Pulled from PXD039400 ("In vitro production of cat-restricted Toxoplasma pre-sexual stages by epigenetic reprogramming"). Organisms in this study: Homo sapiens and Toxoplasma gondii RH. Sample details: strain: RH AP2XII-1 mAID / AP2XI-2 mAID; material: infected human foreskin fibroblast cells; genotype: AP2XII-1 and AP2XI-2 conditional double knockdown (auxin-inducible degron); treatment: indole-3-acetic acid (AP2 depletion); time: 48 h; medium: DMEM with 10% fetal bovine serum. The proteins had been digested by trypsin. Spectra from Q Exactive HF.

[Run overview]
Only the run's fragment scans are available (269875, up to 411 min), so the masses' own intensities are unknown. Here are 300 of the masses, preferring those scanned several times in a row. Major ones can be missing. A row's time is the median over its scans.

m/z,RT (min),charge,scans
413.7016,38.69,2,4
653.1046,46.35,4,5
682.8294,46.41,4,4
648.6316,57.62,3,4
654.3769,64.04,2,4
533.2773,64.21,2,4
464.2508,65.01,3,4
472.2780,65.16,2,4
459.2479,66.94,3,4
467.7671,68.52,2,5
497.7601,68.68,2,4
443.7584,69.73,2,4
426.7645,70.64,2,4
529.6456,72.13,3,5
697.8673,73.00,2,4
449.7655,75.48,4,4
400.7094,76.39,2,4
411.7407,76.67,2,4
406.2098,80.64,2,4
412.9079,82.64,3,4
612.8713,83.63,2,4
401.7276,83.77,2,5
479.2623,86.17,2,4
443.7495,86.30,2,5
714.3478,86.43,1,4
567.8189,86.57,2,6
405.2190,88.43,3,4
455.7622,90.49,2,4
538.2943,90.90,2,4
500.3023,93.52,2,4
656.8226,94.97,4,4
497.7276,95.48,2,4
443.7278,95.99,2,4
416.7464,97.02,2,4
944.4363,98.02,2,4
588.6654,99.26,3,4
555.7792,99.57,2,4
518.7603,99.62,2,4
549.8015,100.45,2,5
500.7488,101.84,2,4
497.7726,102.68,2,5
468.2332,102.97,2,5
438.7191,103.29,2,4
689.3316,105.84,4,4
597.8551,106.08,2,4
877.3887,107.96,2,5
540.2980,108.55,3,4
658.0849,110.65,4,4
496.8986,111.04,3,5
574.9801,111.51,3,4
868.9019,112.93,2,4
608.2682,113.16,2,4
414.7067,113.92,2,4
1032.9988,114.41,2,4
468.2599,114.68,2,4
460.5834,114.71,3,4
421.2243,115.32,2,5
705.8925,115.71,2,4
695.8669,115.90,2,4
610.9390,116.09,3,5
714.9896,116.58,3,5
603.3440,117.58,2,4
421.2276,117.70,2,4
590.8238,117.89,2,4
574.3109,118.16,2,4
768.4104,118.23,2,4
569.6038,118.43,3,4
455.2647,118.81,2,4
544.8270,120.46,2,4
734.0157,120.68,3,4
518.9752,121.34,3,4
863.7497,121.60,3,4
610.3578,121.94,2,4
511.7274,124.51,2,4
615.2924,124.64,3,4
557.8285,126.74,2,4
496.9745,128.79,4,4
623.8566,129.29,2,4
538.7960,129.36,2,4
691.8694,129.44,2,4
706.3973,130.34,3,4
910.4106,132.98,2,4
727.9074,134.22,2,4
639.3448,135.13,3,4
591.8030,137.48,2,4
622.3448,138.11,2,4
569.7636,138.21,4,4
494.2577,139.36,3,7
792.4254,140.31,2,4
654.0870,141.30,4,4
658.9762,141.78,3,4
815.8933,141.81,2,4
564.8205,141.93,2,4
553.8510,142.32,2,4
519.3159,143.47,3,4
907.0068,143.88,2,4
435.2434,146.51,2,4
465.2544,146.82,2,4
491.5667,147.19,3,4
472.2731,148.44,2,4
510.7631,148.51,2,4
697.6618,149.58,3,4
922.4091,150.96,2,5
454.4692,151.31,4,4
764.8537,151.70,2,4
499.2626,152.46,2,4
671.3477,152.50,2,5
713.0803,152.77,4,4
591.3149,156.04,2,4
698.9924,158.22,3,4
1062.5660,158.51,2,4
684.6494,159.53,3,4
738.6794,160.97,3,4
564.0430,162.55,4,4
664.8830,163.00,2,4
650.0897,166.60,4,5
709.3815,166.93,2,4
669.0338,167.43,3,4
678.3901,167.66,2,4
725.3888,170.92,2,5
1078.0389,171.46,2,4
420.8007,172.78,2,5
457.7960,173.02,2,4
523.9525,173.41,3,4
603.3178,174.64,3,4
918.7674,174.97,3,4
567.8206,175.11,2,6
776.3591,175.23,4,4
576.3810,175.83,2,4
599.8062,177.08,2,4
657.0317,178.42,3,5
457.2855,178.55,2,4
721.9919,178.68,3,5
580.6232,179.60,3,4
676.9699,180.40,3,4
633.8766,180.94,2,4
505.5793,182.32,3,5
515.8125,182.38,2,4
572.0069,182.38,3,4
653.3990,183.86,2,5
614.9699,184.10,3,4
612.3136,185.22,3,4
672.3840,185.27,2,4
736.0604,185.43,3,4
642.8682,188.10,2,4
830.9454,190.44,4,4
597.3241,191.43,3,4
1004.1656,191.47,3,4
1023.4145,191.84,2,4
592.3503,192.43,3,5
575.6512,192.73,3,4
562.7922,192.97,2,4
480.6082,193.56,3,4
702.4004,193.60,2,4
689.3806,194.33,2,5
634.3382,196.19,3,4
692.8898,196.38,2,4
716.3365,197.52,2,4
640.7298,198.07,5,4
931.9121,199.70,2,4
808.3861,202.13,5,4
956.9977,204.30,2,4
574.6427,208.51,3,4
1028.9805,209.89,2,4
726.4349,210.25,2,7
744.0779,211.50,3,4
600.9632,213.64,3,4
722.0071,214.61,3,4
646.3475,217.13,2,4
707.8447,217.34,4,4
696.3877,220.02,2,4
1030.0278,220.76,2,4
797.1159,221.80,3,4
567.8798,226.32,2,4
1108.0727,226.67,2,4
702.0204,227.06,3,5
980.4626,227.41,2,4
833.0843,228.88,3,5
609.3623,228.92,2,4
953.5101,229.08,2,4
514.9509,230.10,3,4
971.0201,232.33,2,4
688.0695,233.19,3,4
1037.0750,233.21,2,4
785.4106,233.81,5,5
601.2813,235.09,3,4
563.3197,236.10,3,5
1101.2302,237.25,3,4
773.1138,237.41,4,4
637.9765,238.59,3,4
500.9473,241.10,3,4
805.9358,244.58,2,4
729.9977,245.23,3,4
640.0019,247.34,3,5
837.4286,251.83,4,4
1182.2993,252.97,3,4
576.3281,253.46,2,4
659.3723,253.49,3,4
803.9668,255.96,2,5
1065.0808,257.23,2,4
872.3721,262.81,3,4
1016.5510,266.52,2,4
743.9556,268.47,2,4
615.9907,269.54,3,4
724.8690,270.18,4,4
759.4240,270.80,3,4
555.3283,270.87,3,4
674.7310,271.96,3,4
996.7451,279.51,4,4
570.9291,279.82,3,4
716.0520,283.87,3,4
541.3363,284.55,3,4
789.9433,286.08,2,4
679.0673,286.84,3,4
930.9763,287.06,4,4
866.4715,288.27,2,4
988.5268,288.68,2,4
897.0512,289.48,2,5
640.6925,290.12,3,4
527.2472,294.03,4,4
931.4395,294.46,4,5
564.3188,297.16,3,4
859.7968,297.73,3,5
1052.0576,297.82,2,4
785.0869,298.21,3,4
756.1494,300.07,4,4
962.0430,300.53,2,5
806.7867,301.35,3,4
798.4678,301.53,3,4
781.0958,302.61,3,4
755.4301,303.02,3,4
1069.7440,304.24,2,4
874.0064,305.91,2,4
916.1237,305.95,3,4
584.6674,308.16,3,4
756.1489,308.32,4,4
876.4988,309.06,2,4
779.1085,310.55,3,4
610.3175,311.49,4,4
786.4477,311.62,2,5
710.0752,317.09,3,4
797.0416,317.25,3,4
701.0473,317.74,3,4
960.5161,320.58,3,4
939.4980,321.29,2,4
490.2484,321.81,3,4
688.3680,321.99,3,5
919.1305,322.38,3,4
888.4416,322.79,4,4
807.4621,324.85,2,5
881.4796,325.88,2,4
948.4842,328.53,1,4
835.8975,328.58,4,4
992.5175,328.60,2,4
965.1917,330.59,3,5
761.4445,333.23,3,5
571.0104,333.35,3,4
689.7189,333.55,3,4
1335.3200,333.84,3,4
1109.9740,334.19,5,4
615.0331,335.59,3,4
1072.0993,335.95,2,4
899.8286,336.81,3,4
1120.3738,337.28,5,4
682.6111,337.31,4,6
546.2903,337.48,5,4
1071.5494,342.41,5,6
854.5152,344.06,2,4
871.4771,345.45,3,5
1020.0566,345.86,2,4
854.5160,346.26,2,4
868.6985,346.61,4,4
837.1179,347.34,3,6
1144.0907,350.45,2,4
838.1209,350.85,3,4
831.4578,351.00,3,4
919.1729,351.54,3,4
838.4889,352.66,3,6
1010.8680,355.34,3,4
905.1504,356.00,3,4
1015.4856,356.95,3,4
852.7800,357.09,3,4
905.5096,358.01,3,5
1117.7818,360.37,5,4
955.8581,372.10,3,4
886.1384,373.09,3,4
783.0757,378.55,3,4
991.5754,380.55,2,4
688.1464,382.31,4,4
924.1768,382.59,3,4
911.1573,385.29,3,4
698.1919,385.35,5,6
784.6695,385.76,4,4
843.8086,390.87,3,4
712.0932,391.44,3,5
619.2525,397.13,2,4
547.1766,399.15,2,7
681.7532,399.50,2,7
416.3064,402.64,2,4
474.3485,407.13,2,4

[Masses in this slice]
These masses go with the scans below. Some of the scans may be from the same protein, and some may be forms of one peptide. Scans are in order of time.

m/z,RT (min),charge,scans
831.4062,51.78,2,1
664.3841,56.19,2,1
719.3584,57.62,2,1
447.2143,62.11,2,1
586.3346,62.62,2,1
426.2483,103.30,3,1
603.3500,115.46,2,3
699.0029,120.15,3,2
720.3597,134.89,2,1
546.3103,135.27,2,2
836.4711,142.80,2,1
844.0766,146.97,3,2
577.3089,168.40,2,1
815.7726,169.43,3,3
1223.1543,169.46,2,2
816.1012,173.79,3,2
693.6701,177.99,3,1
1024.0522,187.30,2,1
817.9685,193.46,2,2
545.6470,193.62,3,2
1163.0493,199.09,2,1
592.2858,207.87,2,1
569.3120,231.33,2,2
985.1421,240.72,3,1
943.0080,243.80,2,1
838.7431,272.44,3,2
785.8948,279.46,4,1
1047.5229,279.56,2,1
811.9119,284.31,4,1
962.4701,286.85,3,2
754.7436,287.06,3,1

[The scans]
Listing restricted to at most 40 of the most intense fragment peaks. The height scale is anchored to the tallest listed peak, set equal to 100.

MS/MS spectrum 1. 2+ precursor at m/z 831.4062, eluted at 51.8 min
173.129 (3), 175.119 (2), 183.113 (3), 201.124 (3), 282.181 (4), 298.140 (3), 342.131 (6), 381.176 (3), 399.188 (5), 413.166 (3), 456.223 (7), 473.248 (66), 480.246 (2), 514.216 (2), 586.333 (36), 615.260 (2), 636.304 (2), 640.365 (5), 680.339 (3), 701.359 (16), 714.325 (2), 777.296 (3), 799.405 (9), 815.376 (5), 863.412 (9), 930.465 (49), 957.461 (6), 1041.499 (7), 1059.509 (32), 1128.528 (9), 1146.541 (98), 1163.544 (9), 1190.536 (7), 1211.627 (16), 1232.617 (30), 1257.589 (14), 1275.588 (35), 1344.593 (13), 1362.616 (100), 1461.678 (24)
Fragment ions:
m/z 175.119: y1
m/z 473.248: y4
m/z 586.333: y5
m/z 701.359: y6
m/z 930.465: y8
m/z 1059.509: y9
m/z 1146.541: y10
m/z 1275.588: y11
m/z 1362.616: y12
m/z 1461.678: y13
m/z 201.124: b2
m/z 456.223: y4-NH3
m/z 1041.499: y9-H2O
m/z 1128.528: y10-H2O
m/z 183.113: b2-H2O
m/z 282.181: b3-H2O
m/z 815.376: b8-H2O
m/z 173.129: a2
Best match: VTVSESETQDIPNSR, high

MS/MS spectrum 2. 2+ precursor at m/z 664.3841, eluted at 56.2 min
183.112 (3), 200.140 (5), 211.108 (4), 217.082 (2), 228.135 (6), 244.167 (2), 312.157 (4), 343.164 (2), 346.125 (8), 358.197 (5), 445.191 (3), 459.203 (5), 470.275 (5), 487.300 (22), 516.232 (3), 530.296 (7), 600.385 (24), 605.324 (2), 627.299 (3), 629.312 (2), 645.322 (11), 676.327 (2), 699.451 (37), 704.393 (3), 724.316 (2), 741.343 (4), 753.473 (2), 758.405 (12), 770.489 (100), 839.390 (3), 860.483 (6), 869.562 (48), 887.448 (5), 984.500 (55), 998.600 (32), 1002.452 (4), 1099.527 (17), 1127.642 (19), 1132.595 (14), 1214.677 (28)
Fragment ions:
m/z 487.300: y4
m/z 600.385: y5
m/z 699.451: y6
m/z 770.489: y7
m/z 869.562: y8
m/z 998.600: y9
m/z 1127.642: y10
m/z 1214.677: y11
m/z 629.312: b6
m/z 470.275: y4-NH3
m/z 183.112: b2-H2O
m/z 312.157: b3-H2O
m/z 217.082: int. SE
m/z 346.125: int. SEE
m/z 445.191: int. SEEV
Best match: ISEEVAVIPSKR, high
Likely also present: NLDPEIDATNPK/2 at m/z 663.83, with b2 228.135, y2 244.167, b3 343.164, y5 530.296, y6 645.322, y7 758.405, y8 887.448, y9 984.500, y10 1099.527

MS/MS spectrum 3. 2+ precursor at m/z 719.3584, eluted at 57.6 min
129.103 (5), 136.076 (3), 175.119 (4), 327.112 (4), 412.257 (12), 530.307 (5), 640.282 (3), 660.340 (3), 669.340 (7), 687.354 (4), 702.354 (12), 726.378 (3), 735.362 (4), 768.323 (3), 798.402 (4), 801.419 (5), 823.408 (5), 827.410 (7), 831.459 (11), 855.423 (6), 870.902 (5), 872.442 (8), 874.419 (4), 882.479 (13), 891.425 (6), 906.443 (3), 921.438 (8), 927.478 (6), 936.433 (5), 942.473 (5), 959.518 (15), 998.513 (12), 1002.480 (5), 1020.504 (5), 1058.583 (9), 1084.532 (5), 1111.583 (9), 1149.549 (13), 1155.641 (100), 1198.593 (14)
Fragment ions:
m/z 412.257: y4
m/z 927.478: y9
m/z 998.513: y10
m/z 1111.583: y11
m/z 327.112: b2
m/z 640.282: b5
m/z 129.103: y1-H2O
m/z 891.425: b8-CH4SO
m/z 687.354: p-CH4SO++
Best match: [+42.0106]-M[+15.9949]HLAEEVSAPPAK, fairly high
Likely also present: GAFAASGTC[+57.0215]HGGPDAVGDGLGQR/3 at m/z 720.00, with y1 175.119, y5 530.307, y7 702.354, y8 801.419, y11 1084.532

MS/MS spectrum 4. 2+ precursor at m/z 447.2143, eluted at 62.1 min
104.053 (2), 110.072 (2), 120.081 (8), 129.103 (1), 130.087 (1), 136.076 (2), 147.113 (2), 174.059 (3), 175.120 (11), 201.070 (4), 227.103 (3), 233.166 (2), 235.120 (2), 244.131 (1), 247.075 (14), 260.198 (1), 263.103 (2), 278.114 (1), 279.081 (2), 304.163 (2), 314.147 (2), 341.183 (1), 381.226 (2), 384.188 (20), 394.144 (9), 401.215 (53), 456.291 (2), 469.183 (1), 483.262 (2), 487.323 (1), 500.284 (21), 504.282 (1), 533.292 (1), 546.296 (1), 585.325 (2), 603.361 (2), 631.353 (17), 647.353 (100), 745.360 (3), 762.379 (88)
Fragment ions:
m/z 175.120: y1
m/z 304.163: y2
m/z 401.215: y3
m/z 500.284: y4
m/z 647.353: y5
m/z 762.379: y6
m/z 247.075: b2
m/z 394.144: b3
m/z 384.188: y3-NH3
m/z 483.262: y4-NH3
m/z 745.360: y6-NH3
m/z 227.103: int. PE
m/z 263.103: int. DF
m/z 104.053: immonium M
m/z 120.081: immonium F
Best match: MDFVPER, high

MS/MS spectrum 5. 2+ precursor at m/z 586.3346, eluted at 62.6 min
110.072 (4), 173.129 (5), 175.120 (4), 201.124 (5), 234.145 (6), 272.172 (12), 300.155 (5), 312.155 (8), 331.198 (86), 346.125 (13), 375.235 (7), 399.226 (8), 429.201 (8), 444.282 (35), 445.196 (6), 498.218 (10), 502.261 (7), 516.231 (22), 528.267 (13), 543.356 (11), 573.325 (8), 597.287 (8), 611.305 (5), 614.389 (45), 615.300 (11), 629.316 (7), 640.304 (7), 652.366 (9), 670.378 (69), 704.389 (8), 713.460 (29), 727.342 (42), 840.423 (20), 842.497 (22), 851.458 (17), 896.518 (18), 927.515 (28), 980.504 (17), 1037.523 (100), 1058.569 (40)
Against scan 2, this peptide measures about 156.10 Da lighter. Recurring here: scan 2's b6. Moved by the same mass: that scan's y4 to 331.198 (y3 here), y5 to 444.282 (y4 here), y6 to 543.356 (y5 here), y7 to 614.389 (y6 here), y8 to 713.460 (y7 here).
Fragment ions:
m/z 234.145: y2
m/z 331.198: y3
m/z 444.282: y4
m/z 543.356: y5
m/z 614.389: y6
m/z 713.460: y7
m/z 842.497: y8
m/z 1058.569: y10
m/z 201.124: b2
m/z 629.316: b6
m/z 312.155: b3-H2O
m/z 611.305: b6-H2O
m/z 173.129: a2
m/z 346.125: int. SEE
m/z 399.226: int. EVAV
m/z 429.201: int. EEVA
m/z 445.196: int. SEEV
Best match: ISEEVAVIPSK, high
Likely also present: LEGSLPPSLEK/2 at m/z 585.33, with b3 300.155, y5 573.325, y6 670.378, y9 927.515

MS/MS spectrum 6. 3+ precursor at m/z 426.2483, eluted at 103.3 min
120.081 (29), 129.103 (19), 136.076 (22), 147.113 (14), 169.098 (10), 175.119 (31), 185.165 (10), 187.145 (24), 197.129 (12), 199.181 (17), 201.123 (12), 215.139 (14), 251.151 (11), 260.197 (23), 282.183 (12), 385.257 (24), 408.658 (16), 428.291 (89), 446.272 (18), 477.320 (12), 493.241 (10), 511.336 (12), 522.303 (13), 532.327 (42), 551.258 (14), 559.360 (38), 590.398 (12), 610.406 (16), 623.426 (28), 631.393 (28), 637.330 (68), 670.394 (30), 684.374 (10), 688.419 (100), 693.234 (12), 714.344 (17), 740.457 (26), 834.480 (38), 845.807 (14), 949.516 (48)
Fragment ions:
m/z 147.113: y1
m/z 446.272: y3
m/z 559.360: y4
m/z 834.480: y6
m/z 949.516: y7
m/z 215.139: b2
m/z 129.103: y1-H2O
m/z 670.394: y5-NH3
m/z 197.129: b2-H2O
m/z 187.145: a2
m/z 120.081: immonium F
Best match: LTLDFQINK[+57.0215]K, medium

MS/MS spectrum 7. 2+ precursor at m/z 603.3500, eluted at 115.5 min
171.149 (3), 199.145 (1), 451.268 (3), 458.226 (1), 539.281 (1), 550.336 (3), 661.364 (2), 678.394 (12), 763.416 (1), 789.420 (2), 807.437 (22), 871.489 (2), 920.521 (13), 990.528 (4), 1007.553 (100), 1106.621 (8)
Fragment ions:
m/z 451.268: y3
m/z 550.336: y4
m/z 678.394: y5
m/z 807.437: y6
m/z 920.521: y7
m/z 1007.553: y8
m/z 1106.621: y9
m/z 199.145: b2
m/z 661.364: y5-NH3
m/z 789.420: y6-H2O
m/z 990.528: y8-NH3
m/z 171.149: a2
m/z 458.226: int. SLEQ
Best match: VVSLEQVYIR, high

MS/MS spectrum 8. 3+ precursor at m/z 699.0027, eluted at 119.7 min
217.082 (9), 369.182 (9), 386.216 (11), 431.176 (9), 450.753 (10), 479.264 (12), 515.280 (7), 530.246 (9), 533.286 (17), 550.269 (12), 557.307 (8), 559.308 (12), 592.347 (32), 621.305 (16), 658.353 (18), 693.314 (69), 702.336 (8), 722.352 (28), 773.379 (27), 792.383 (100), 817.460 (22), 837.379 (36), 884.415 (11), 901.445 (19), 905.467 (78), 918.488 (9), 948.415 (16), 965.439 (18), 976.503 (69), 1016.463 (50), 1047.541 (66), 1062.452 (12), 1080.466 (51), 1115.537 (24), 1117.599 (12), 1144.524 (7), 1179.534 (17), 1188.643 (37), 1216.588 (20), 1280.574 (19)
Fragment ions:
m/z 550.269: y4
m/z 621.305: y5
m/z 722.352: y6
m/z 837.379: y7
m/z 965.439: y8
m/z 1080.466: y9
m/z 1179.534: y10
m/z 1280.574: y11
m/z 217.082: b2
m/z 431.176: b4
m/z 530.246: b5
m/z 702.336: b7
m/z 557.307: y5-CH4SO
m/z 658.353: y6-CH4SO
m/z 773.379: y7-CH4SO
m/z 901.445: y8-CH4SO
m/z 948.415: y8-NH3
m/z 1016.463: y9-CH4SO
m/z 1062.452: y9-H2O
m/z 1115.537: y10-CH4SO
m/z 1216.588: y11-CH4SO
Best match: SEVDVATITVDQDTADM[+15.9949]LR, high
Likely also present: IVEHLPQTQAAIVC[+57.0215]FPNR/3 at m/z 698.37, with y3 386.216, b4 479.264, y4 533.286, b5 592.347, y5 693.314, y6 792.383, b7 817.460, y7 905.467, y8 976.503, y9 1047.541, b10 1117.599, b11 1188.643

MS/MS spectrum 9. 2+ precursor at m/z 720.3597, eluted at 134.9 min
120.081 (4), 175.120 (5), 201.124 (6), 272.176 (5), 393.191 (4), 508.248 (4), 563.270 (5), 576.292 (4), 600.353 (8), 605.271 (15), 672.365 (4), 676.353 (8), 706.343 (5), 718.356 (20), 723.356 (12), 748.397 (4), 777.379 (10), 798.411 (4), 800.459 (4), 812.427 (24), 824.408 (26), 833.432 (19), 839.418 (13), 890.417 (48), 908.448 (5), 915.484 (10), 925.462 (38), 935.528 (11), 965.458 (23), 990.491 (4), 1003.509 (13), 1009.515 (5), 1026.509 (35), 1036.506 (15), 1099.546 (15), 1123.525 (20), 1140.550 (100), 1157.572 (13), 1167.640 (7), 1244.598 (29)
Fragment ions:
m/z 175.120: y1
m/z 576.292: y4
m/z 723.356: y5
m/z 824.408: y6
m/z 925.462: y7
m/z 1026.509: y8
m/z 1140.550: y9
m/z 706.343: y5-NH3
m/z 1123.525: y9-NH3
m/z 272.176: a2
m/z 120.081: immonium F
Best match: LWNTTTFQC[+57.0215]LR, high

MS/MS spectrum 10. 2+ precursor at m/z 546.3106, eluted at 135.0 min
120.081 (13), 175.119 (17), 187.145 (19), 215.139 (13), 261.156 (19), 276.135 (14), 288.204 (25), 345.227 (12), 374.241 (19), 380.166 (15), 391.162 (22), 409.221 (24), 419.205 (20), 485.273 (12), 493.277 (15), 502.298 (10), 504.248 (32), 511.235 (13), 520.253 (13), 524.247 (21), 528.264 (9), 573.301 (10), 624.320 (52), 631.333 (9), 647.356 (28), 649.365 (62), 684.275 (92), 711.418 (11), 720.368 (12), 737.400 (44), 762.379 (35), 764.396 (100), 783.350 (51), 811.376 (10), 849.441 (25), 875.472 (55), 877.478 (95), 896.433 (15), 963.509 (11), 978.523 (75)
Fragment ions:
m/z 261.156: y2
m/z 374.241: y3
m/z 502.298: y4
m/z 649.365: y5
m/z 764.396: y6
m/z 877.478: y7
m/z 978.523: y8
m/z 215.139: b2
m/z 485.273: y4-NH3
m/z 187.145: a2
m/z 391.162: int. DFQ
m/z 504.248: int. LDFQ
m/z 120.081: immonium F
Best match: LTLDFQINK, high
Likely also present: LLHEMILVC[+57.0215]DAYR/3 at m/z 544.95, with y1 175.119, y3 409.221, b4 493.277, y4 524.247, b5 624.320, y5 684.275, b6 737.400, y6 783.350, y7 896.433

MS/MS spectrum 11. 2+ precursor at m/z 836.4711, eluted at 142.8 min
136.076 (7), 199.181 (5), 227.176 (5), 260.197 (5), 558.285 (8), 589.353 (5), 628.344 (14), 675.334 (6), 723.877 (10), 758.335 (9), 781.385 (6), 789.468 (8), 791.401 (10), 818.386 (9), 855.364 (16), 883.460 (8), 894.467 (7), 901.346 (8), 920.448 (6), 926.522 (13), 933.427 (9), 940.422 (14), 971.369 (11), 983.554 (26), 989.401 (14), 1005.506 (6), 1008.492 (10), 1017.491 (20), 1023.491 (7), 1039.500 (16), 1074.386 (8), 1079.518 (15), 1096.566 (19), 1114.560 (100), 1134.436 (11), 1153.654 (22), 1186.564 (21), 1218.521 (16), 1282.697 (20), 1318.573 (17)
Fragment ions:
m/z 260.197: y2
m/z 589.353: y5
m/z 789.468: y7
m/z 926.522: y8
m/z 983.554: y9
m/z 1153.654: y11
m/z 1282.697: y12
m/z 227.176: b2
m/z 883.460: b8
m/z 558.285: b5-H2O
m/z 199.181: a2
m/z 136.076: immonium Y
Best match: LLYEGLGHTVTVEIK, high

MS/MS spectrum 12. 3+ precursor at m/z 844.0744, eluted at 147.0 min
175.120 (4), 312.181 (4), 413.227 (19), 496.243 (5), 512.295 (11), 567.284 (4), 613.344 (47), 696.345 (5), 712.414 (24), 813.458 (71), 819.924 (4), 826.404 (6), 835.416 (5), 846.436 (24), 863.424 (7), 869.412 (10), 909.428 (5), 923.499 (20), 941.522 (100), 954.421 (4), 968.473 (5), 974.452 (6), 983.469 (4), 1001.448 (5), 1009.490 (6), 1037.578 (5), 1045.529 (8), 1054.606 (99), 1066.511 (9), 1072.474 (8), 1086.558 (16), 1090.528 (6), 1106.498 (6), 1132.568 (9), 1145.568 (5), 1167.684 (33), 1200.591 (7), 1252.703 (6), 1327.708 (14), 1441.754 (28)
Fragment ions:
m/z 175.120: y1
m/z 312.181: y2
m/z 413.227: y3
m/z 512.295: y4
m/z 613.344: y5
m/z 712.414: y6
m/z 813.458: y7
m/z 941.522: y8
m/z 1054.606: y9
m/z 1167.684: y10
m/z 1327.708: y11
m/z 1441.754: y12
m/z 909.428: y15++
m/z 1009.490: y17++
m/z 1066.511: y18++
m/z 923.499: y8-H2O
m/z 1037.578: y9-NH3
m/z 496.243: b5-NH3
m/z 567.284: b6-NH3
Best match: GVLENAEDNM[+15.9949]NC[+57.0215]LLQTVTVTHR, high

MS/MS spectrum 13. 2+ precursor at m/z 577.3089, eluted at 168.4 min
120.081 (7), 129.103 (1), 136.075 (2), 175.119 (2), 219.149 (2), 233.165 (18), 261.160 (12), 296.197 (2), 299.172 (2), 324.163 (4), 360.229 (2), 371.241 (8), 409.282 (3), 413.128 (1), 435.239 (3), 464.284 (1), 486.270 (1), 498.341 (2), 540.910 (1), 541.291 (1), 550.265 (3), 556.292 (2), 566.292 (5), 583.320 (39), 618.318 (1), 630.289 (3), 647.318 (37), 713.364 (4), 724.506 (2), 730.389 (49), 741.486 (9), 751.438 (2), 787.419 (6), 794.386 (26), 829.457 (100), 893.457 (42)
Fragment ions:
m/z 175.119: y1
m/z 435.239: y3
m/z 550.265: y4
m/z 647.318: y5
m/z 324.163: y5++
m/z 794.386: y6
m/z 893.457: y7
m/z 261.160: b2
m/z 360.229: b3
m/z 371.241: y3-CH4SO
m/z 486.270: y4-CH4SO
m/z 583.320: y5-CH4SO
m/z 630.289: y5-NH3
m/z 730.389: y6-CH4SO
m/z 829.457: y7-CH4SO
m/z 233.165: a2
m/z 120.081: immonium F
Best match: FIVFPDM[+15.9949]LR, high

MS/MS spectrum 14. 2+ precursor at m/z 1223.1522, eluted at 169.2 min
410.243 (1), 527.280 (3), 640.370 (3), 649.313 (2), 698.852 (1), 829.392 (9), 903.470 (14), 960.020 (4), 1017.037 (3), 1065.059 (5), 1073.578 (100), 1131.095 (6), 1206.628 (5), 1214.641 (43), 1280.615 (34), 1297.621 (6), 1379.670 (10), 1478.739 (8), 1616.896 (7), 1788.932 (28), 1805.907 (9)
Fragment ions:
m/z 829.392: y7
m/z 1297.621: y12
m/z 649.313: y12++
m/z 698.852: y13++
m/z 1805.907: y17
m/z 903.470: y17++
m/z 960.020: y18++
m/z 1017.037: y19++
m/z 1073.578: y20++
m/z 1131.095: y21++
m/z 527.280: b5
m/z 640.370: b6
m/z 1616.896: b16
m/z 1280.615: y12-NH3
m/z 1379.670: y13-NH3
m/z 1478.739: y14-NH3
m/z 1788.932: y17-NH3
m/z 1065.059: y20-NH3++
m/z 1214.641: p-NH3++
Best match: ALDINLPNVVVPSAGRPSNNQNR, fairly high

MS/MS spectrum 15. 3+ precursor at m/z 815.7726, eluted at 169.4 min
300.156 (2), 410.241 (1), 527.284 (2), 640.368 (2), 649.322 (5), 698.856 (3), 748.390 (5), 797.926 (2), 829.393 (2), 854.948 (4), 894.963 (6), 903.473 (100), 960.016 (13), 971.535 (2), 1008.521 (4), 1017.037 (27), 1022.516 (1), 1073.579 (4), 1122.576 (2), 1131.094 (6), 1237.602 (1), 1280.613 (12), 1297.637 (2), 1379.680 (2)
Same neutral mass as scan 14, in a different charge state and at about the same time. The peaks in common include that scan's y12, y12++, y13++, y17++, y18++, y19++, y20++ and y21++.
Fragment ions:
m/z 829.393: y7
m/z 1297.637: y12
m/z 649.322: y12++
m/z 698.856: y13++
m/z 748.390: y14++
m/z 797.926: y15++
m/z 854.948: y16++
m/z 903.473: y17++
m/z 960.016: y18++
m/z 1017.037: y19++
m/z 1073.579: y20++
m/z 1131.094: y21++
m/z 300.156: b3
m/z 527.284: b5
m/z 640.368: b6
m/z 1280.613: y12-NH3
m/z 1379.680: y13-NH3
m/z 894.963: y17-NH3++
m/z 1008.521: y19-NH3++
m/z 1122.576: y21-NH3++
m/z 410.241: int. PNVV
Best match: ALDINLPNVVVPSAGRPSNNQNR, high

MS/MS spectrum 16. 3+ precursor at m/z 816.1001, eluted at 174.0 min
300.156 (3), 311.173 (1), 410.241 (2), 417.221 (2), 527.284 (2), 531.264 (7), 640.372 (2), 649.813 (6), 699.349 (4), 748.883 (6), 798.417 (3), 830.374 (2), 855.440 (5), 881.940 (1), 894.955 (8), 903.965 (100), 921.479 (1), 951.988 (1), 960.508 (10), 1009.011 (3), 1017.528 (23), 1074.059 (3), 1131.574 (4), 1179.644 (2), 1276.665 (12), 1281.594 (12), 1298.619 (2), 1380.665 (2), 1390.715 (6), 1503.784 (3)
Against scan 15, this peptide measures about 0.98 Da heavier. The peaks in common include scan 15's b3, b5 and b6. Shifted by that mass, divided by the ion's charge: that scan's y7 to 830.374, y12 to 1298.619, y12++ to 649.813, y13++ to 699.349, y14++ to 748.883.
Fragment ions:
m/z 417.221: y3
m/z 531.264: y4
m/z 830.374: y7
m/z 1298.619: y12
m/z 649.813: y12++
m/z 699.349: y13++
m/z 748.883: y14++
m/z 798.417: y15++
m/z 855.440: y16++
m/z 903.965: y17++
m/z 960.508: y18++
m/z 1017.528: y19++
m/z 1131.574: y21++
m/z 300.156: b3
m/z 527.284: b5
m/z 640.372: b6
m/z 1281.594: y12-NH3
m/z 1380.665: y13-NH3
m/z 894.955: y17-H2O++
m/z 951.988: y18-NH3++
m/z 1009.011: y19-NH3++
m/z 311.173: int. PNV
m/z 410.241: int. PNVV
Best match: ALDINLPNVVVPSAGRPSN[+0.9840]NQNR, fairly high / ALDINLPNVVVPSAGRPSNN[+0.9840]QNR, very low

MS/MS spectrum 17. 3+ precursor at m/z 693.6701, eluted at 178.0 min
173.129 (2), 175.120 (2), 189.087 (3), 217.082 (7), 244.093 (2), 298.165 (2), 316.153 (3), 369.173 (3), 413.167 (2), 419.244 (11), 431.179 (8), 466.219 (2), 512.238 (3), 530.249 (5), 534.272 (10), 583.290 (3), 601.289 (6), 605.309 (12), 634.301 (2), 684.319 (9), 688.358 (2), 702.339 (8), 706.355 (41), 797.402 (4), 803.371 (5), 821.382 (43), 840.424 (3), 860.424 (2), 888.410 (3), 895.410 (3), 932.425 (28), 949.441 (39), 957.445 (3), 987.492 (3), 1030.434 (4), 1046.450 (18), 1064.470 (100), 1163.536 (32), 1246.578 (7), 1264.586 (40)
Relative to scan 8, the neutral mass is about 16.00 Da lighter. Recurring here: scan 8's b2, b4, b5 and b7. Moved by the same mass: scan 8's y4 to 534.272, y5 to 605.309, y6 to 706.355, y7 to 821.382, y8 to 949.441.
Fragment ions:
m/z 175.120: y1
m/z 419.244: y3
m/z 534.272: y4
m/z 605.309: y5
m/z 706.355: y6
m/z 821.382: y7
m/z 949.441: y8
m/z 1064.470: y9
m/z 1163.536: y10
m/z 1264.586: y11
m/z 217.082: b2
m/z 316.153: b3
m/z 431.179: b4
m/z 530.249: b5
m/z 601.289: b6
m/z 702.339: b7
m/z 803.371: y7-H2O
m/z 932.425: y8-NH3
m/z 466.219: y8-H2O++
m/z 1046.450: y9-H2O
m/z 1246.578: y11-H2O
m/z 413.167: b4-H2O
m/z 512.238: b5-H2O
m/z 684.319: b7-H2O
m/z 797.402: b8-H2O
m/z 189.087: a2
m/z 244.093: int. DQ
Best match: SEVDVATITVDQDTADMLR, high

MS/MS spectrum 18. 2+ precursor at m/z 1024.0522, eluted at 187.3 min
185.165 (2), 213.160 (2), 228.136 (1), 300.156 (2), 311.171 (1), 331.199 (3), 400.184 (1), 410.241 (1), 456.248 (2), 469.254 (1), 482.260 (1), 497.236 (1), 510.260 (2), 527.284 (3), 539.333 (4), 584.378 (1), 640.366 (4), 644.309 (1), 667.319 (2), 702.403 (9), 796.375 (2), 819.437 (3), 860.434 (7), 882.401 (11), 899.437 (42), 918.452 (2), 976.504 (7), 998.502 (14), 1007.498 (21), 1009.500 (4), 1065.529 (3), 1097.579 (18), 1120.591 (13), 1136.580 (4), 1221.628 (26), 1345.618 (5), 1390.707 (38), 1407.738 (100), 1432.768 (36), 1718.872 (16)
Against scan 14, the neutral mass is about 398.20 Da lighter. The peaks in common include that scan's b5 and b6. Shifted by that mass: that scan's y12 to 899.437 (y9 here), y17 to 1407.738 (y14 here).
Fragment ions:
m/z 644.309: y6
m/z 899.437: y9
m/z 998.502: y10
m/z 1097.579: y11
m/z 1407.738: y14
m/z 300.156: b3
m/z 527.284: b5
m/z 640.366: b6
m/z 882.401: y9-NH3
m/z 1390.707: y14-NH3
m/z 510.260: b5-NH3
m/z 228.136: int. IN
m/z 311.171: int. PNV
m/z 410.241: int. PNVV
m/z 456.248: int. LDIN
m/z 469.254: int. PSAGR
Best match: ALDINLPNVVVPSAGRPSNN, fairly high

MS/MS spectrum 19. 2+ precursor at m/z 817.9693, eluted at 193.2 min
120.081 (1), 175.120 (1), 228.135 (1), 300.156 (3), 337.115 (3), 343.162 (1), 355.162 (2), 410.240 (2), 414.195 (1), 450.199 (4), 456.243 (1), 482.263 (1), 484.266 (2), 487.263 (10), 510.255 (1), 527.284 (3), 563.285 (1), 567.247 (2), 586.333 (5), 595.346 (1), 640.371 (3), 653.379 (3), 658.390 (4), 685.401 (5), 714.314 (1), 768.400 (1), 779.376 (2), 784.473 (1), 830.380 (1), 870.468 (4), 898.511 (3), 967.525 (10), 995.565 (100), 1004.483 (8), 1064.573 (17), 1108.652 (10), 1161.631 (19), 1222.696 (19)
Relative to scan 18, this peptide measures about 412.17 Da lighter. Shared peaks include that scan's b3, b5 and b6. Shifted by that mass: scan 18's y9 to 487.263 (y5 here), y10 to 586.333 (y6 here), y11 to 685.401 (y7 here), y14 to 995.565 (y10 here).
Fragment ions:
m/z 175.120: y1
m/z 487.263: y5
m/z 586.333: y6
m/z 685.401: y7
m/z 784.473: y8
m/z 898.511: y9
m/z 995.565: y10
m/z 1108.652: y11
m/z 1222.696: y12
m/z 300.156: b3
m/z 527.284: b5
m/z 640.371: b6
m/z 510.255: b5-NH3
m/z 228.135: int. IN
m/z 343.162: int. DIN
m/z 410.240: int. PNVV
m/z 456.243: int. LDIN
Best match: ALDINLPNVVVPSAGR, high

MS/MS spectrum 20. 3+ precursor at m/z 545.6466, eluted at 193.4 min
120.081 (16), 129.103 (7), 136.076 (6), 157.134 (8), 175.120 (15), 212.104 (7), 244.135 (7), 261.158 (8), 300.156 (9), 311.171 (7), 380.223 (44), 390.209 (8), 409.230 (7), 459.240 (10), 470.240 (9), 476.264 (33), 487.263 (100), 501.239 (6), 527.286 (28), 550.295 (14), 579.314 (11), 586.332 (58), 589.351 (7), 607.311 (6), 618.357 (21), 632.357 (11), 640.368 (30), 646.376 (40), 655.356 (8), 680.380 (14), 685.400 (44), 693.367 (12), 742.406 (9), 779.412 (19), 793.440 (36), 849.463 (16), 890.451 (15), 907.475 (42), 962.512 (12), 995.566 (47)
The same neutral mass as scan 19, at another charge and at about the same time. The peaks in common include scan 19's b3, b5, b6, y1, y5, y6, y7 and y10.
Fragment ions:
m/z 175.120: y1
m/z 390.209: y4
m/z 487.263: y5
m/z 244.135: y5++
m/z 586.332: y6
m/z 685.400: y7
m/z 995.566: y10
m/z 300.156: b3
m/z 527.286: b5
m/z 640.368: b6
m/z 470.240: y5-NH3
m/z 157.134: a2
m/z 212.104: int. PN
m/z 311.171: int. PNV
Best match: ALDINLPNVVVPSAGR, high

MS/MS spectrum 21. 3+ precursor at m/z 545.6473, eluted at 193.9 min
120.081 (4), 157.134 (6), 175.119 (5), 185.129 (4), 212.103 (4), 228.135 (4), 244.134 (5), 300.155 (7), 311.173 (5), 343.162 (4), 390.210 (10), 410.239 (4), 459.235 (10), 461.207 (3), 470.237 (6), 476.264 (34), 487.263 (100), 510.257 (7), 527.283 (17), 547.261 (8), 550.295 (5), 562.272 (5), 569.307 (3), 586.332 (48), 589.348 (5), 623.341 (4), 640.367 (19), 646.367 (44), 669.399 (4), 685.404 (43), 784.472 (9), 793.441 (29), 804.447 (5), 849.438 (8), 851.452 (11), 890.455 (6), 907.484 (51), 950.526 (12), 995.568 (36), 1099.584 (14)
The same precursor as scan 20. Recurring here: scan 20's b6, y1, y4, y5, y5++, y6, y7 and y10.
Fragment ions:
m/z 175.119: y1
m/z 390.210: y4
m/z 487.263: y5
m/z 244.134: y5++
m/z 586.332: y6
m/z 685.404: y7
m/z 784.472: y8
m/z 995.568: y10
m/z 185.129: b2
m/z 300.155: b3
m/z 527.283: b5
m/z 640.367: b6
m/z 851.452: b8
m/z 950.526: b9
m/z 470.237: y5-NH3
m/z 569.307: y6-NH3
m/z 510.257: b5-NH3
m/z 623.341: b6-NH3
m/z 157.134: a2
m/z 212.103: int. PN
m/z 228.135: int. IN
m/z 311.173: int. PNV
m/z 343.162: int. DIN
m/z 410.239: int. PNVV
Best match: ALDINLPNVVVPSAGR, high

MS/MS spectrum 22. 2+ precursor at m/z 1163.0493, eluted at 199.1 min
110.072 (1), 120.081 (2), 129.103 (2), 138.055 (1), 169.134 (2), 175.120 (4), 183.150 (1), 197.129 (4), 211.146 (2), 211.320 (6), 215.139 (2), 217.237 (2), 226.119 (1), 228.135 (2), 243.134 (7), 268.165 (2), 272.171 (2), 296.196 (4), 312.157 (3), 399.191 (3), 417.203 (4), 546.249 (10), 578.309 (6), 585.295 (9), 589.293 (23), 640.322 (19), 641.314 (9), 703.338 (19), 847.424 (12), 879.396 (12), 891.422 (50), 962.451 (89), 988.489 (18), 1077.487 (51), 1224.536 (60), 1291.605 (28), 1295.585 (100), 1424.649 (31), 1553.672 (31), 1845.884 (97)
Fragment ions:
m/z 175.120: y1
m/z 589.293: y5
m/z 703.338: y6
m/z 891.422: y8
m/z 962.451: y9
m/z 1077.487: y10
m/z 1224.536: y11
m/z 1295.585: y12
m/z 1424.649: y13
m/z 1553.672: y14
m/z 243.134: b2
m/z 641.314: b6-H2O
m/z 215.139: a2
m/z 120.081: immonium F
Best match: IEITDSLQ[+0.9840]EAFDASTNPSTER, medium / IEITDSLQEAFDASTNPSTER picked at isotope +1, very low

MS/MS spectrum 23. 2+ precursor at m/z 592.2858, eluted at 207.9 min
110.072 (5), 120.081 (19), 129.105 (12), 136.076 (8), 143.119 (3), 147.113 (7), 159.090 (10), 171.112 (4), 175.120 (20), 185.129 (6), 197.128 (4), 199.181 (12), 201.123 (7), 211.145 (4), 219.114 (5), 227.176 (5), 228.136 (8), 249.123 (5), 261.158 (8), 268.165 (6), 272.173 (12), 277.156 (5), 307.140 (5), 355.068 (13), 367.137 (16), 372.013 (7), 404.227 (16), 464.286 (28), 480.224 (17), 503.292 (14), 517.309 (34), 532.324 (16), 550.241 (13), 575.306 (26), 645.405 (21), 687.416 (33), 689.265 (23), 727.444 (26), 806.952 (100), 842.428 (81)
Fragment ions: -
Best match: not identified

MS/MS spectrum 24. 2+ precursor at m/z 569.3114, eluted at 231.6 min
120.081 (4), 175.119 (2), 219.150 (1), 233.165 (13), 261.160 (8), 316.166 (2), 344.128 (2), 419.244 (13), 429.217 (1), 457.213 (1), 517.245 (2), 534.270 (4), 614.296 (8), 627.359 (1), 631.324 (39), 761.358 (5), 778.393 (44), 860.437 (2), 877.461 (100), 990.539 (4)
Compared with scan 13, the neutral mass is about 15.99 Da lighter. Recurring here: scan 13's b2 and y1. Moved by the same mass, divided by the ion's charge: scan 13's y3 to 419.244, y4 to 534.270, y5 to 631.324, y5++ to 316.166, y6 to 778.393.
Fragment ions:
m/z 175.119: y1
m/z 419.244: y3
m/z 534.270: y4
m/z 631.324: y5
m/z 316.166: y5++
m/z 778.393: y6
m/z 877.461: y7
m/z 990.539: y8
m/z 261.160: b2
m/z 517.245: y4-NH3
m/z 614.296: y5-NH3
m/z 860.437: y7-NH3
m/z 233.165: a2
m/z 344.128: int. PDM
m/z 457.213: int. PDML
m/z 120.081: immonium F
Best match: FIVFPDMLR, high

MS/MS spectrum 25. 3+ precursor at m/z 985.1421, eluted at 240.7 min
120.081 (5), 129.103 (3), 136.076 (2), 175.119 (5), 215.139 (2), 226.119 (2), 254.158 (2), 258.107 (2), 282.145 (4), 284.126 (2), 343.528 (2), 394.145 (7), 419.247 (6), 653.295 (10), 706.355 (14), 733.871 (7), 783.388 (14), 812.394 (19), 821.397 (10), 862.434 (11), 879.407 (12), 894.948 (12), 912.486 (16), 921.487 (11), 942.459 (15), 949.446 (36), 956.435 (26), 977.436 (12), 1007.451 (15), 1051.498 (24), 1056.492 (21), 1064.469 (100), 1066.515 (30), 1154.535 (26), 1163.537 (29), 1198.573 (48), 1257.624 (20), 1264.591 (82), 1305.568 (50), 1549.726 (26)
Compared with scan 17, this peptide measures about 874.42 Da heavier. The peaks in common include that scan's y1, y3, y6, y7, y8, y9, y10 and y11. Shifted by that mass: scan 17's b4 to 1305.568 (b11 here).
Fragment ions:
m/z 175.119: y1
m/z 419.247: y3
m/z 706.355: y6
m/z 821.397: y7
m/z 949.446: y8
m/z 1064.469: y9
m/z 1163.537: y10
m/z 1264.591: y11
m/z 1549.726: y14
m/z 394.145: b3
m/z 1305.568: b11
m/z 653.295: b11++
m/z 215.139: int. TI
m/z 120.081: immonium F
Best match: MDFVPERSEVDVATITVDQDTADMLR, fairly high

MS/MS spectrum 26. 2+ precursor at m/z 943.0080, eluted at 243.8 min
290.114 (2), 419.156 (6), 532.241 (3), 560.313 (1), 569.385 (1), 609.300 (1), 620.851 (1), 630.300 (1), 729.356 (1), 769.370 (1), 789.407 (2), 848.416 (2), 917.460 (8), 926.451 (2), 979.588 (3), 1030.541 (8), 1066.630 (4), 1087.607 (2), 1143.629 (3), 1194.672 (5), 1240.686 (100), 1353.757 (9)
Fragment ions:
m/z 789.407: y6
m/z 917.460: y7
m/z 1030.541: y8
m/z 1143.629: y9
m/z 1240.686: y10
m/z 620.851: y10++
m/z 1353.757: y11
m/z 290.114: b2
m/z 419.156: b3
m/z 532.241: b4
Best match: W[+31.9898]AELLPLLQQC[+57.0215]QVVR, fairly high

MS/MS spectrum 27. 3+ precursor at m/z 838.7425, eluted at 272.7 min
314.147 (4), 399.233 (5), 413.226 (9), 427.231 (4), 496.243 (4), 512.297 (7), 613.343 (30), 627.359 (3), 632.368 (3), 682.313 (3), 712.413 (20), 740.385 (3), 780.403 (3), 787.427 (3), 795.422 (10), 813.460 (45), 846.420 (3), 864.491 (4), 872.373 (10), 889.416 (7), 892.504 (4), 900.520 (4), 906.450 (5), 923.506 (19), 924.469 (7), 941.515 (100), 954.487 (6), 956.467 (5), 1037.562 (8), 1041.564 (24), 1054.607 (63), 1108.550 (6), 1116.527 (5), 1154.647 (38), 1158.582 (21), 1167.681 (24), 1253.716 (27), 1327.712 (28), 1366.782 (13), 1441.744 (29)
Relative to scan 12, this peptide measures about 16.00 Da lighter. Shared peaks include scan 12's y5, y6, y7, y8, y9, y10, y11 and y12.
Fragment ions:
m/z 413.226: y3
m/z 512.297: y4
m/z 613.343: y5
m/z 712.413: y6
m/z 813.460: y7
m/z 941.515: y8
m/z 1054.607: y9
m/z 1167.681: y10
m/z 1327.712: y11
m/z 1441.744: y12
m/z 923.506: y8-H2O
m/z 1037.562: y9-NH3
m/z 496.243: b5-NH3
Best match: GVLENAEDNMNC[+57.0215]LLQTVTVTHR, fairly high

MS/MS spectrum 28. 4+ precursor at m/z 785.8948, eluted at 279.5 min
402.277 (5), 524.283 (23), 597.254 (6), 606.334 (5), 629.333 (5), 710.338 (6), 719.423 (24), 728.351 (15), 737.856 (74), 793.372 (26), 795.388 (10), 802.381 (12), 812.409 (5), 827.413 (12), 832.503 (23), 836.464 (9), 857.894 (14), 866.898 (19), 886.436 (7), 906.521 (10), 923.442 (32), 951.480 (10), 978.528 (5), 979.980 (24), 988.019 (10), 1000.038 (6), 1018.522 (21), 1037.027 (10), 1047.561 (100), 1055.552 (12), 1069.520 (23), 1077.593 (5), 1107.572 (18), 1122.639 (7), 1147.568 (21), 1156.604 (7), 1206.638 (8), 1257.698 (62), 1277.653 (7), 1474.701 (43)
Fragment ions:
m/z 402.277: y3
m/z 1018.522: y8
m/z 1147.568: y9
m/z 1474.701: y12
m/z 737.856: y12++
m/z 802.381: y13++
m/z 866.898: y14++
m/z 923.442: y15++
m/z 979.980: y16++
m/z 728.351: b6
m/z 827.413: b7
m/z 1069.520: b9
m/z 793.372: y13-H2O++
m/z 857.894: y14-H2O++
m/z 597.254: b5-H2O
m/z 710.338: b6-H2O
m/z 1277.653: b11-H2O
Best match: EQLEDLVNQLLLEEPTEEDEDEKKVR, fairly high
Likely also present: AGLLHNILPSQSTDLHHSVGTELLSLVYK/4 at m/z 786.43, with b6 606.334, b7 719.423, b8 832.503, y10 1122.639

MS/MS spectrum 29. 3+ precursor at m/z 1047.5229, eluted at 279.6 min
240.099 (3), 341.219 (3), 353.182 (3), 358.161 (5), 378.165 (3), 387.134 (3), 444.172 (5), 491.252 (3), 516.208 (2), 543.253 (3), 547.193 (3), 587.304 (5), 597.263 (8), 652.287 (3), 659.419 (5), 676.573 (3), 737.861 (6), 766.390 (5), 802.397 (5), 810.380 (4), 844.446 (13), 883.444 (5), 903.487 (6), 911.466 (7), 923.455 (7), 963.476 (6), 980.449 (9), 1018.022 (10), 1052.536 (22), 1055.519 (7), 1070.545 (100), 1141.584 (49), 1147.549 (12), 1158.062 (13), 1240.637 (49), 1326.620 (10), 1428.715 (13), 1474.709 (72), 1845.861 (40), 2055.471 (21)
The same neutral mass as scan 28, at another charge and at about the same time. Shared peaks include that scan's y9, y12, y12++ and y15++.
Fragment ions:
m/z 659.419: y5
m/z 903.487: y7
m/z 1147.549: y9
m/z 1474.709: y12
m/z 737.861: y12++
m/z 1845.861: y15
m/z 923.455: y15++
m/z 240.099: b2-H2O
m/z 353.182: b3-H2O
m/z 597.263: b5-H2O
m/z 810.380: b7-NH3
m/z 358.161: int. LED
Best match: EQLEDLVNQLLLEEPTEEDEDEKKVR, low

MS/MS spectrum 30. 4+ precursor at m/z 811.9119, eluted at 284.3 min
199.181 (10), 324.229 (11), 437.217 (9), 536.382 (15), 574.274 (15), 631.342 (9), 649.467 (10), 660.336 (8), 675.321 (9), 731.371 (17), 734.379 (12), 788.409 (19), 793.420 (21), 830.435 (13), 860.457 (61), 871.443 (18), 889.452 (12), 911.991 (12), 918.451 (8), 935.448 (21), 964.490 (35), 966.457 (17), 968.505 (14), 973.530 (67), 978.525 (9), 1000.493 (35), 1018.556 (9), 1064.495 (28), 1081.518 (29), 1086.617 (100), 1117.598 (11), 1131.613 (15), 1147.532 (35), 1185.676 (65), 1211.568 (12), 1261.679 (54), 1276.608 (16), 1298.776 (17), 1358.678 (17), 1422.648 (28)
Fragment ions: -
Best match: no reliable match

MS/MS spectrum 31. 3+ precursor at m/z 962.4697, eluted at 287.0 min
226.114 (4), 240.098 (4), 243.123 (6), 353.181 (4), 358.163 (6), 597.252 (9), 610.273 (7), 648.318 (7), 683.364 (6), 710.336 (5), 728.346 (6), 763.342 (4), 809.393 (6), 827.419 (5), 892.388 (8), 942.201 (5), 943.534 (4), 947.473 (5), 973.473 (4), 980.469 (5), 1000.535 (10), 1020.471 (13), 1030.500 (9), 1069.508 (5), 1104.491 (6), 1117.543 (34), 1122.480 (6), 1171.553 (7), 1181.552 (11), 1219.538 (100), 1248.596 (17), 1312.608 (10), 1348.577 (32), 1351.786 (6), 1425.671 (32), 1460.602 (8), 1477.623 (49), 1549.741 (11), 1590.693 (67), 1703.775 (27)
Compared with scan 28, the neutral mass is about 255.16 Da lighter. Recurring here: that scan's b6, b7 and b9. Moved by the same mass, divided by the ion's charge: scan 28's y8 to 763.342 (y6 here), y9 to 892.388 (y7 here), y12 to 1219.538 (y10 here), y12++ to 610.273 (y10++ here).
Fragment ions:
m/z 648.318: y5
m/z 763.342: y6
m/z 892.388: y7
m/z 1122.480: y9
m/z 1219.538: y10
m/z 610.273: y10++
m/z 1348.577: y11
m/z 1477.623: y12
m/z 1590.693: y13
m/z 1703.775: y14
m/z 728.346: b6
m/z 827.419: b7
m/z 1069.508: b9
m/z 1104.491: y9-H2O
m/z 1460.602: y12-NH3
m/z 240.098: b2-H2O
m/z 353.181: b3-H2O
m/z 597.252: b5-H2O
m/z 710.336: b6-H2O
m/z 809.393: b7-H2O
m/z 358.163: int. LED
Best match: EQLEDLVNQLLLEEPTEEDEDEKK, high

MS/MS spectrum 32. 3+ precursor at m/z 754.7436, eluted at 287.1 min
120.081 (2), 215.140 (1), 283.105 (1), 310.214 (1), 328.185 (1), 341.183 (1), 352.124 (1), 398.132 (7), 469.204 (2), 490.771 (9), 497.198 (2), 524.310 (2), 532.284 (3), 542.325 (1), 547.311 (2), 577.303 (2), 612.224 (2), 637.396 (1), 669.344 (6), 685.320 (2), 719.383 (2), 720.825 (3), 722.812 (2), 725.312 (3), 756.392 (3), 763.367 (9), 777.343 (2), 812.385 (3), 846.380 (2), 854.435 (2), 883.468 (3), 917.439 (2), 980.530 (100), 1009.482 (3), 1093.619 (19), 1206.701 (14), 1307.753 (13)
Fragment ions:
m/z 532.284: y4
m/z 669.344: y5
m/z 883.468: y7
m/z 980.530: y8
m/z 490.771: y8++
m/z 1093.619: y9
m/z 547.311: y9++
m/z 1206.701: y10
m/z 1307.753: y11
m/z 283.105: b4-H2O
m/z 398.132: b5-H2O
m/z 497.198: b6-H2O
m/z 612.224: b7-H2O
m/z 725.312: b8-H2O
m/z 215.140: int. LT
m/z 328.185: int. VDL
Best match: EGGGDVDLVLTLLPTLHQTQR, fairly high

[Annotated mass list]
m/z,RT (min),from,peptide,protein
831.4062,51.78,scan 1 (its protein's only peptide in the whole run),VTVSESETQDIPNSR,DUF866 domain-containing protein (B9PTV6) (rests on one peptide)
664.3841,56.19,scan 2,ISEEVAVIPSKR,"40S ribosomal protein S17, putative (A0A0F7UNF9)"
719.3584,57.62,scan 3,[+42.0106]-M[+15.9949]HLAEEVSAPPAK,Putative notchless (B9PZV8)
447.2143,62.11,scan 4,MDFVPER,"40S ribosomal protein S17, putative (A0A0F7UNF9)"
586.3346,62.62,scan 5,ISEEVAVIPSK,"40S ribosomal protein S17, putative (A0A0F7UNF9)"
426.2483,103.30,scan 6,LTLDFQINK[+57.0215]K (uncertain),"40S ribosomal protein S17, putative (A0A0F7UNF9), if the peptide is right"
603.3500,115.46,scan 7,VVSLEQVYIR,Small nuclear ribonucleoprotein Sm D3 (B9PJJ4)
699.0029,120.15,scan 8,SEVDVATITVDQDTADM[+15.9949]LR,"40S ribosomal protein S17, putative (A0A0F7UNF9)"
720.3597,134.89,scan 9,LWNTTTFQC[+57.0215]LR,Putative notchless (B9PZV8)
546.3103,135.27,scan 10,LTLDFQINK,"40S ribosomal protein S17, putative (A0A0F7UNF9)"
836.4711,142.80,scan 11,LLYEGLGHTVTVEIK,Small nuclear ribonucleoprotein Sm D3 (B9PJJ4)
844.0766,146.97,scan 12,GVLENAEDNM[+15.9949]NC[+57.0215]LLQTVTVTHR,Small nuclear ribonucleoprotein Sm D3 (B9PJJ4)
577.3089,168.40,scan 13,FIVFPDM[+15.9949]LR,Small nuclear ribonucleoprotein Sm D3 (B9PJJ4)
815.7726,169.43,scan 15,ALDINLPNVVVPSAGRPSNNQNR,"40S ribosomal protein S17, putative (A0A0F7UNF9)"
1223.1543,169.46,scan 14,ALDINLPNVVVPSAGRPSNNQNR,"40S ribosomal protein S17, putative (A0A0F7UNF9)"
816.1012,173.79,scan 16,ALDINLPNVVVPSAGRPSN[+0.9840]NQNR (site uncertain),"40S ribosomal protein S17, putative (A0A0F7UNF9)"
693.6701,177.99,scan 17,SEVDVATITVDQDTADMLR,"40S ribosomal protein S17, putative (A0A0F7UNF9)"
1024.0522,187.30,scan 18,ALDINLPNVVVPSAGRPSNN,"40S ribosomal protein S17, putative (A0A0F7UNF9)"
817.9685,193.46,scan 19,ALDINLPNVVVPSAGR,"40S ribosomal protein S17, putative (A0A0F7UNF9)"
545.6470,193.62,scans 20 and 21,ALDINLPNVVVPSAGR,"40S ribosomal protein S17, putative (A0A0F7UNF9)"
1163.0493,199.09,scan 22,IEITDSLQ[+0.9840]EAFDASTNPSTER (uncertain),Putative notchless (B9PZV8)
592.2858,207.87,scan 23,unknown,-
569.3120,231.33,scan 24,FIVFPDMLR,Small nuclear ribonucleoprotein Sm D3 (B9PJJ4)
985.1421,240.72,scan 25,MDFVPERSEVDVATITVDQDTADMLR,"40S ribosomal protein S17, putative (A0A0F7UNF9)"
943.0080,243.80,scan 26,W[+31.9898]AELLPLLQQC[+57.0215]QVVR,RNH1
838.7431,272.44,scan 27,GVLENAEDNMNC[+57.0215]LLQTVTVTHR,Small nuclear ribonucleoprotein Sm D3 (B9PJJ4)
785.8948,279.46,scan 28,EQLEDLVNQLLLEEPTEEDEDEKKVR,Putative notchless (B9PZV8)
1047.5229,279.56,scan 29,EQLEDLVNQLLLEEPTEEDEDEKKVR (uncertain),"Putative notchless (B9PZV8), if the peptide is right"
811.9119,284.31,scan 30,unknown,-
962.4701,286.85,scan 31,EQLEDLVNQLLLEEPTEEDEDEKK,Putative notchless (B9PZV8)
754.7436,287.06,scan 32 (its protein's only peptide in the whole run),EGGGDVDLVLTLLPTLHQTQR,Uncharacterized protein (A0A0F7V2Q1) (rests on one peptide)

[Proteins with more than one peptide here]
- Scans 2, 4, 5, 8, 10, 14, 15, 16, 17, 18, 19, 20, 21 and 25: 9 peptides of 40S ribosomal protein S17, putative (BN1205_040350, A0A0F7UNF9, Toxoplasma gondii). These scans cover residues 24-32, 34-45 and 82-130 of its 132 residues. Scan 6 may belong here too.
- Scans 3, 9, 22, 28 and 31: 5 peptides of Putative notchless (BN1205_030070, B9PZV8, Toxoplasma gondii). These scans cover residues 1-13, 58-83, 95-115 and 271-281 of its 527 residues. Scan 29 may belong here too.
- Scans 7, 11, 12, 13, 24 and 27: 4 peptides of Small nuclear ribonucleoprotein Sm D3 (BN1205_093790, B9PJJ4, Toxoplasma gondii). These scans cover residues 10-24, 31-52, 56-65 and 71-79 of its 131 residues.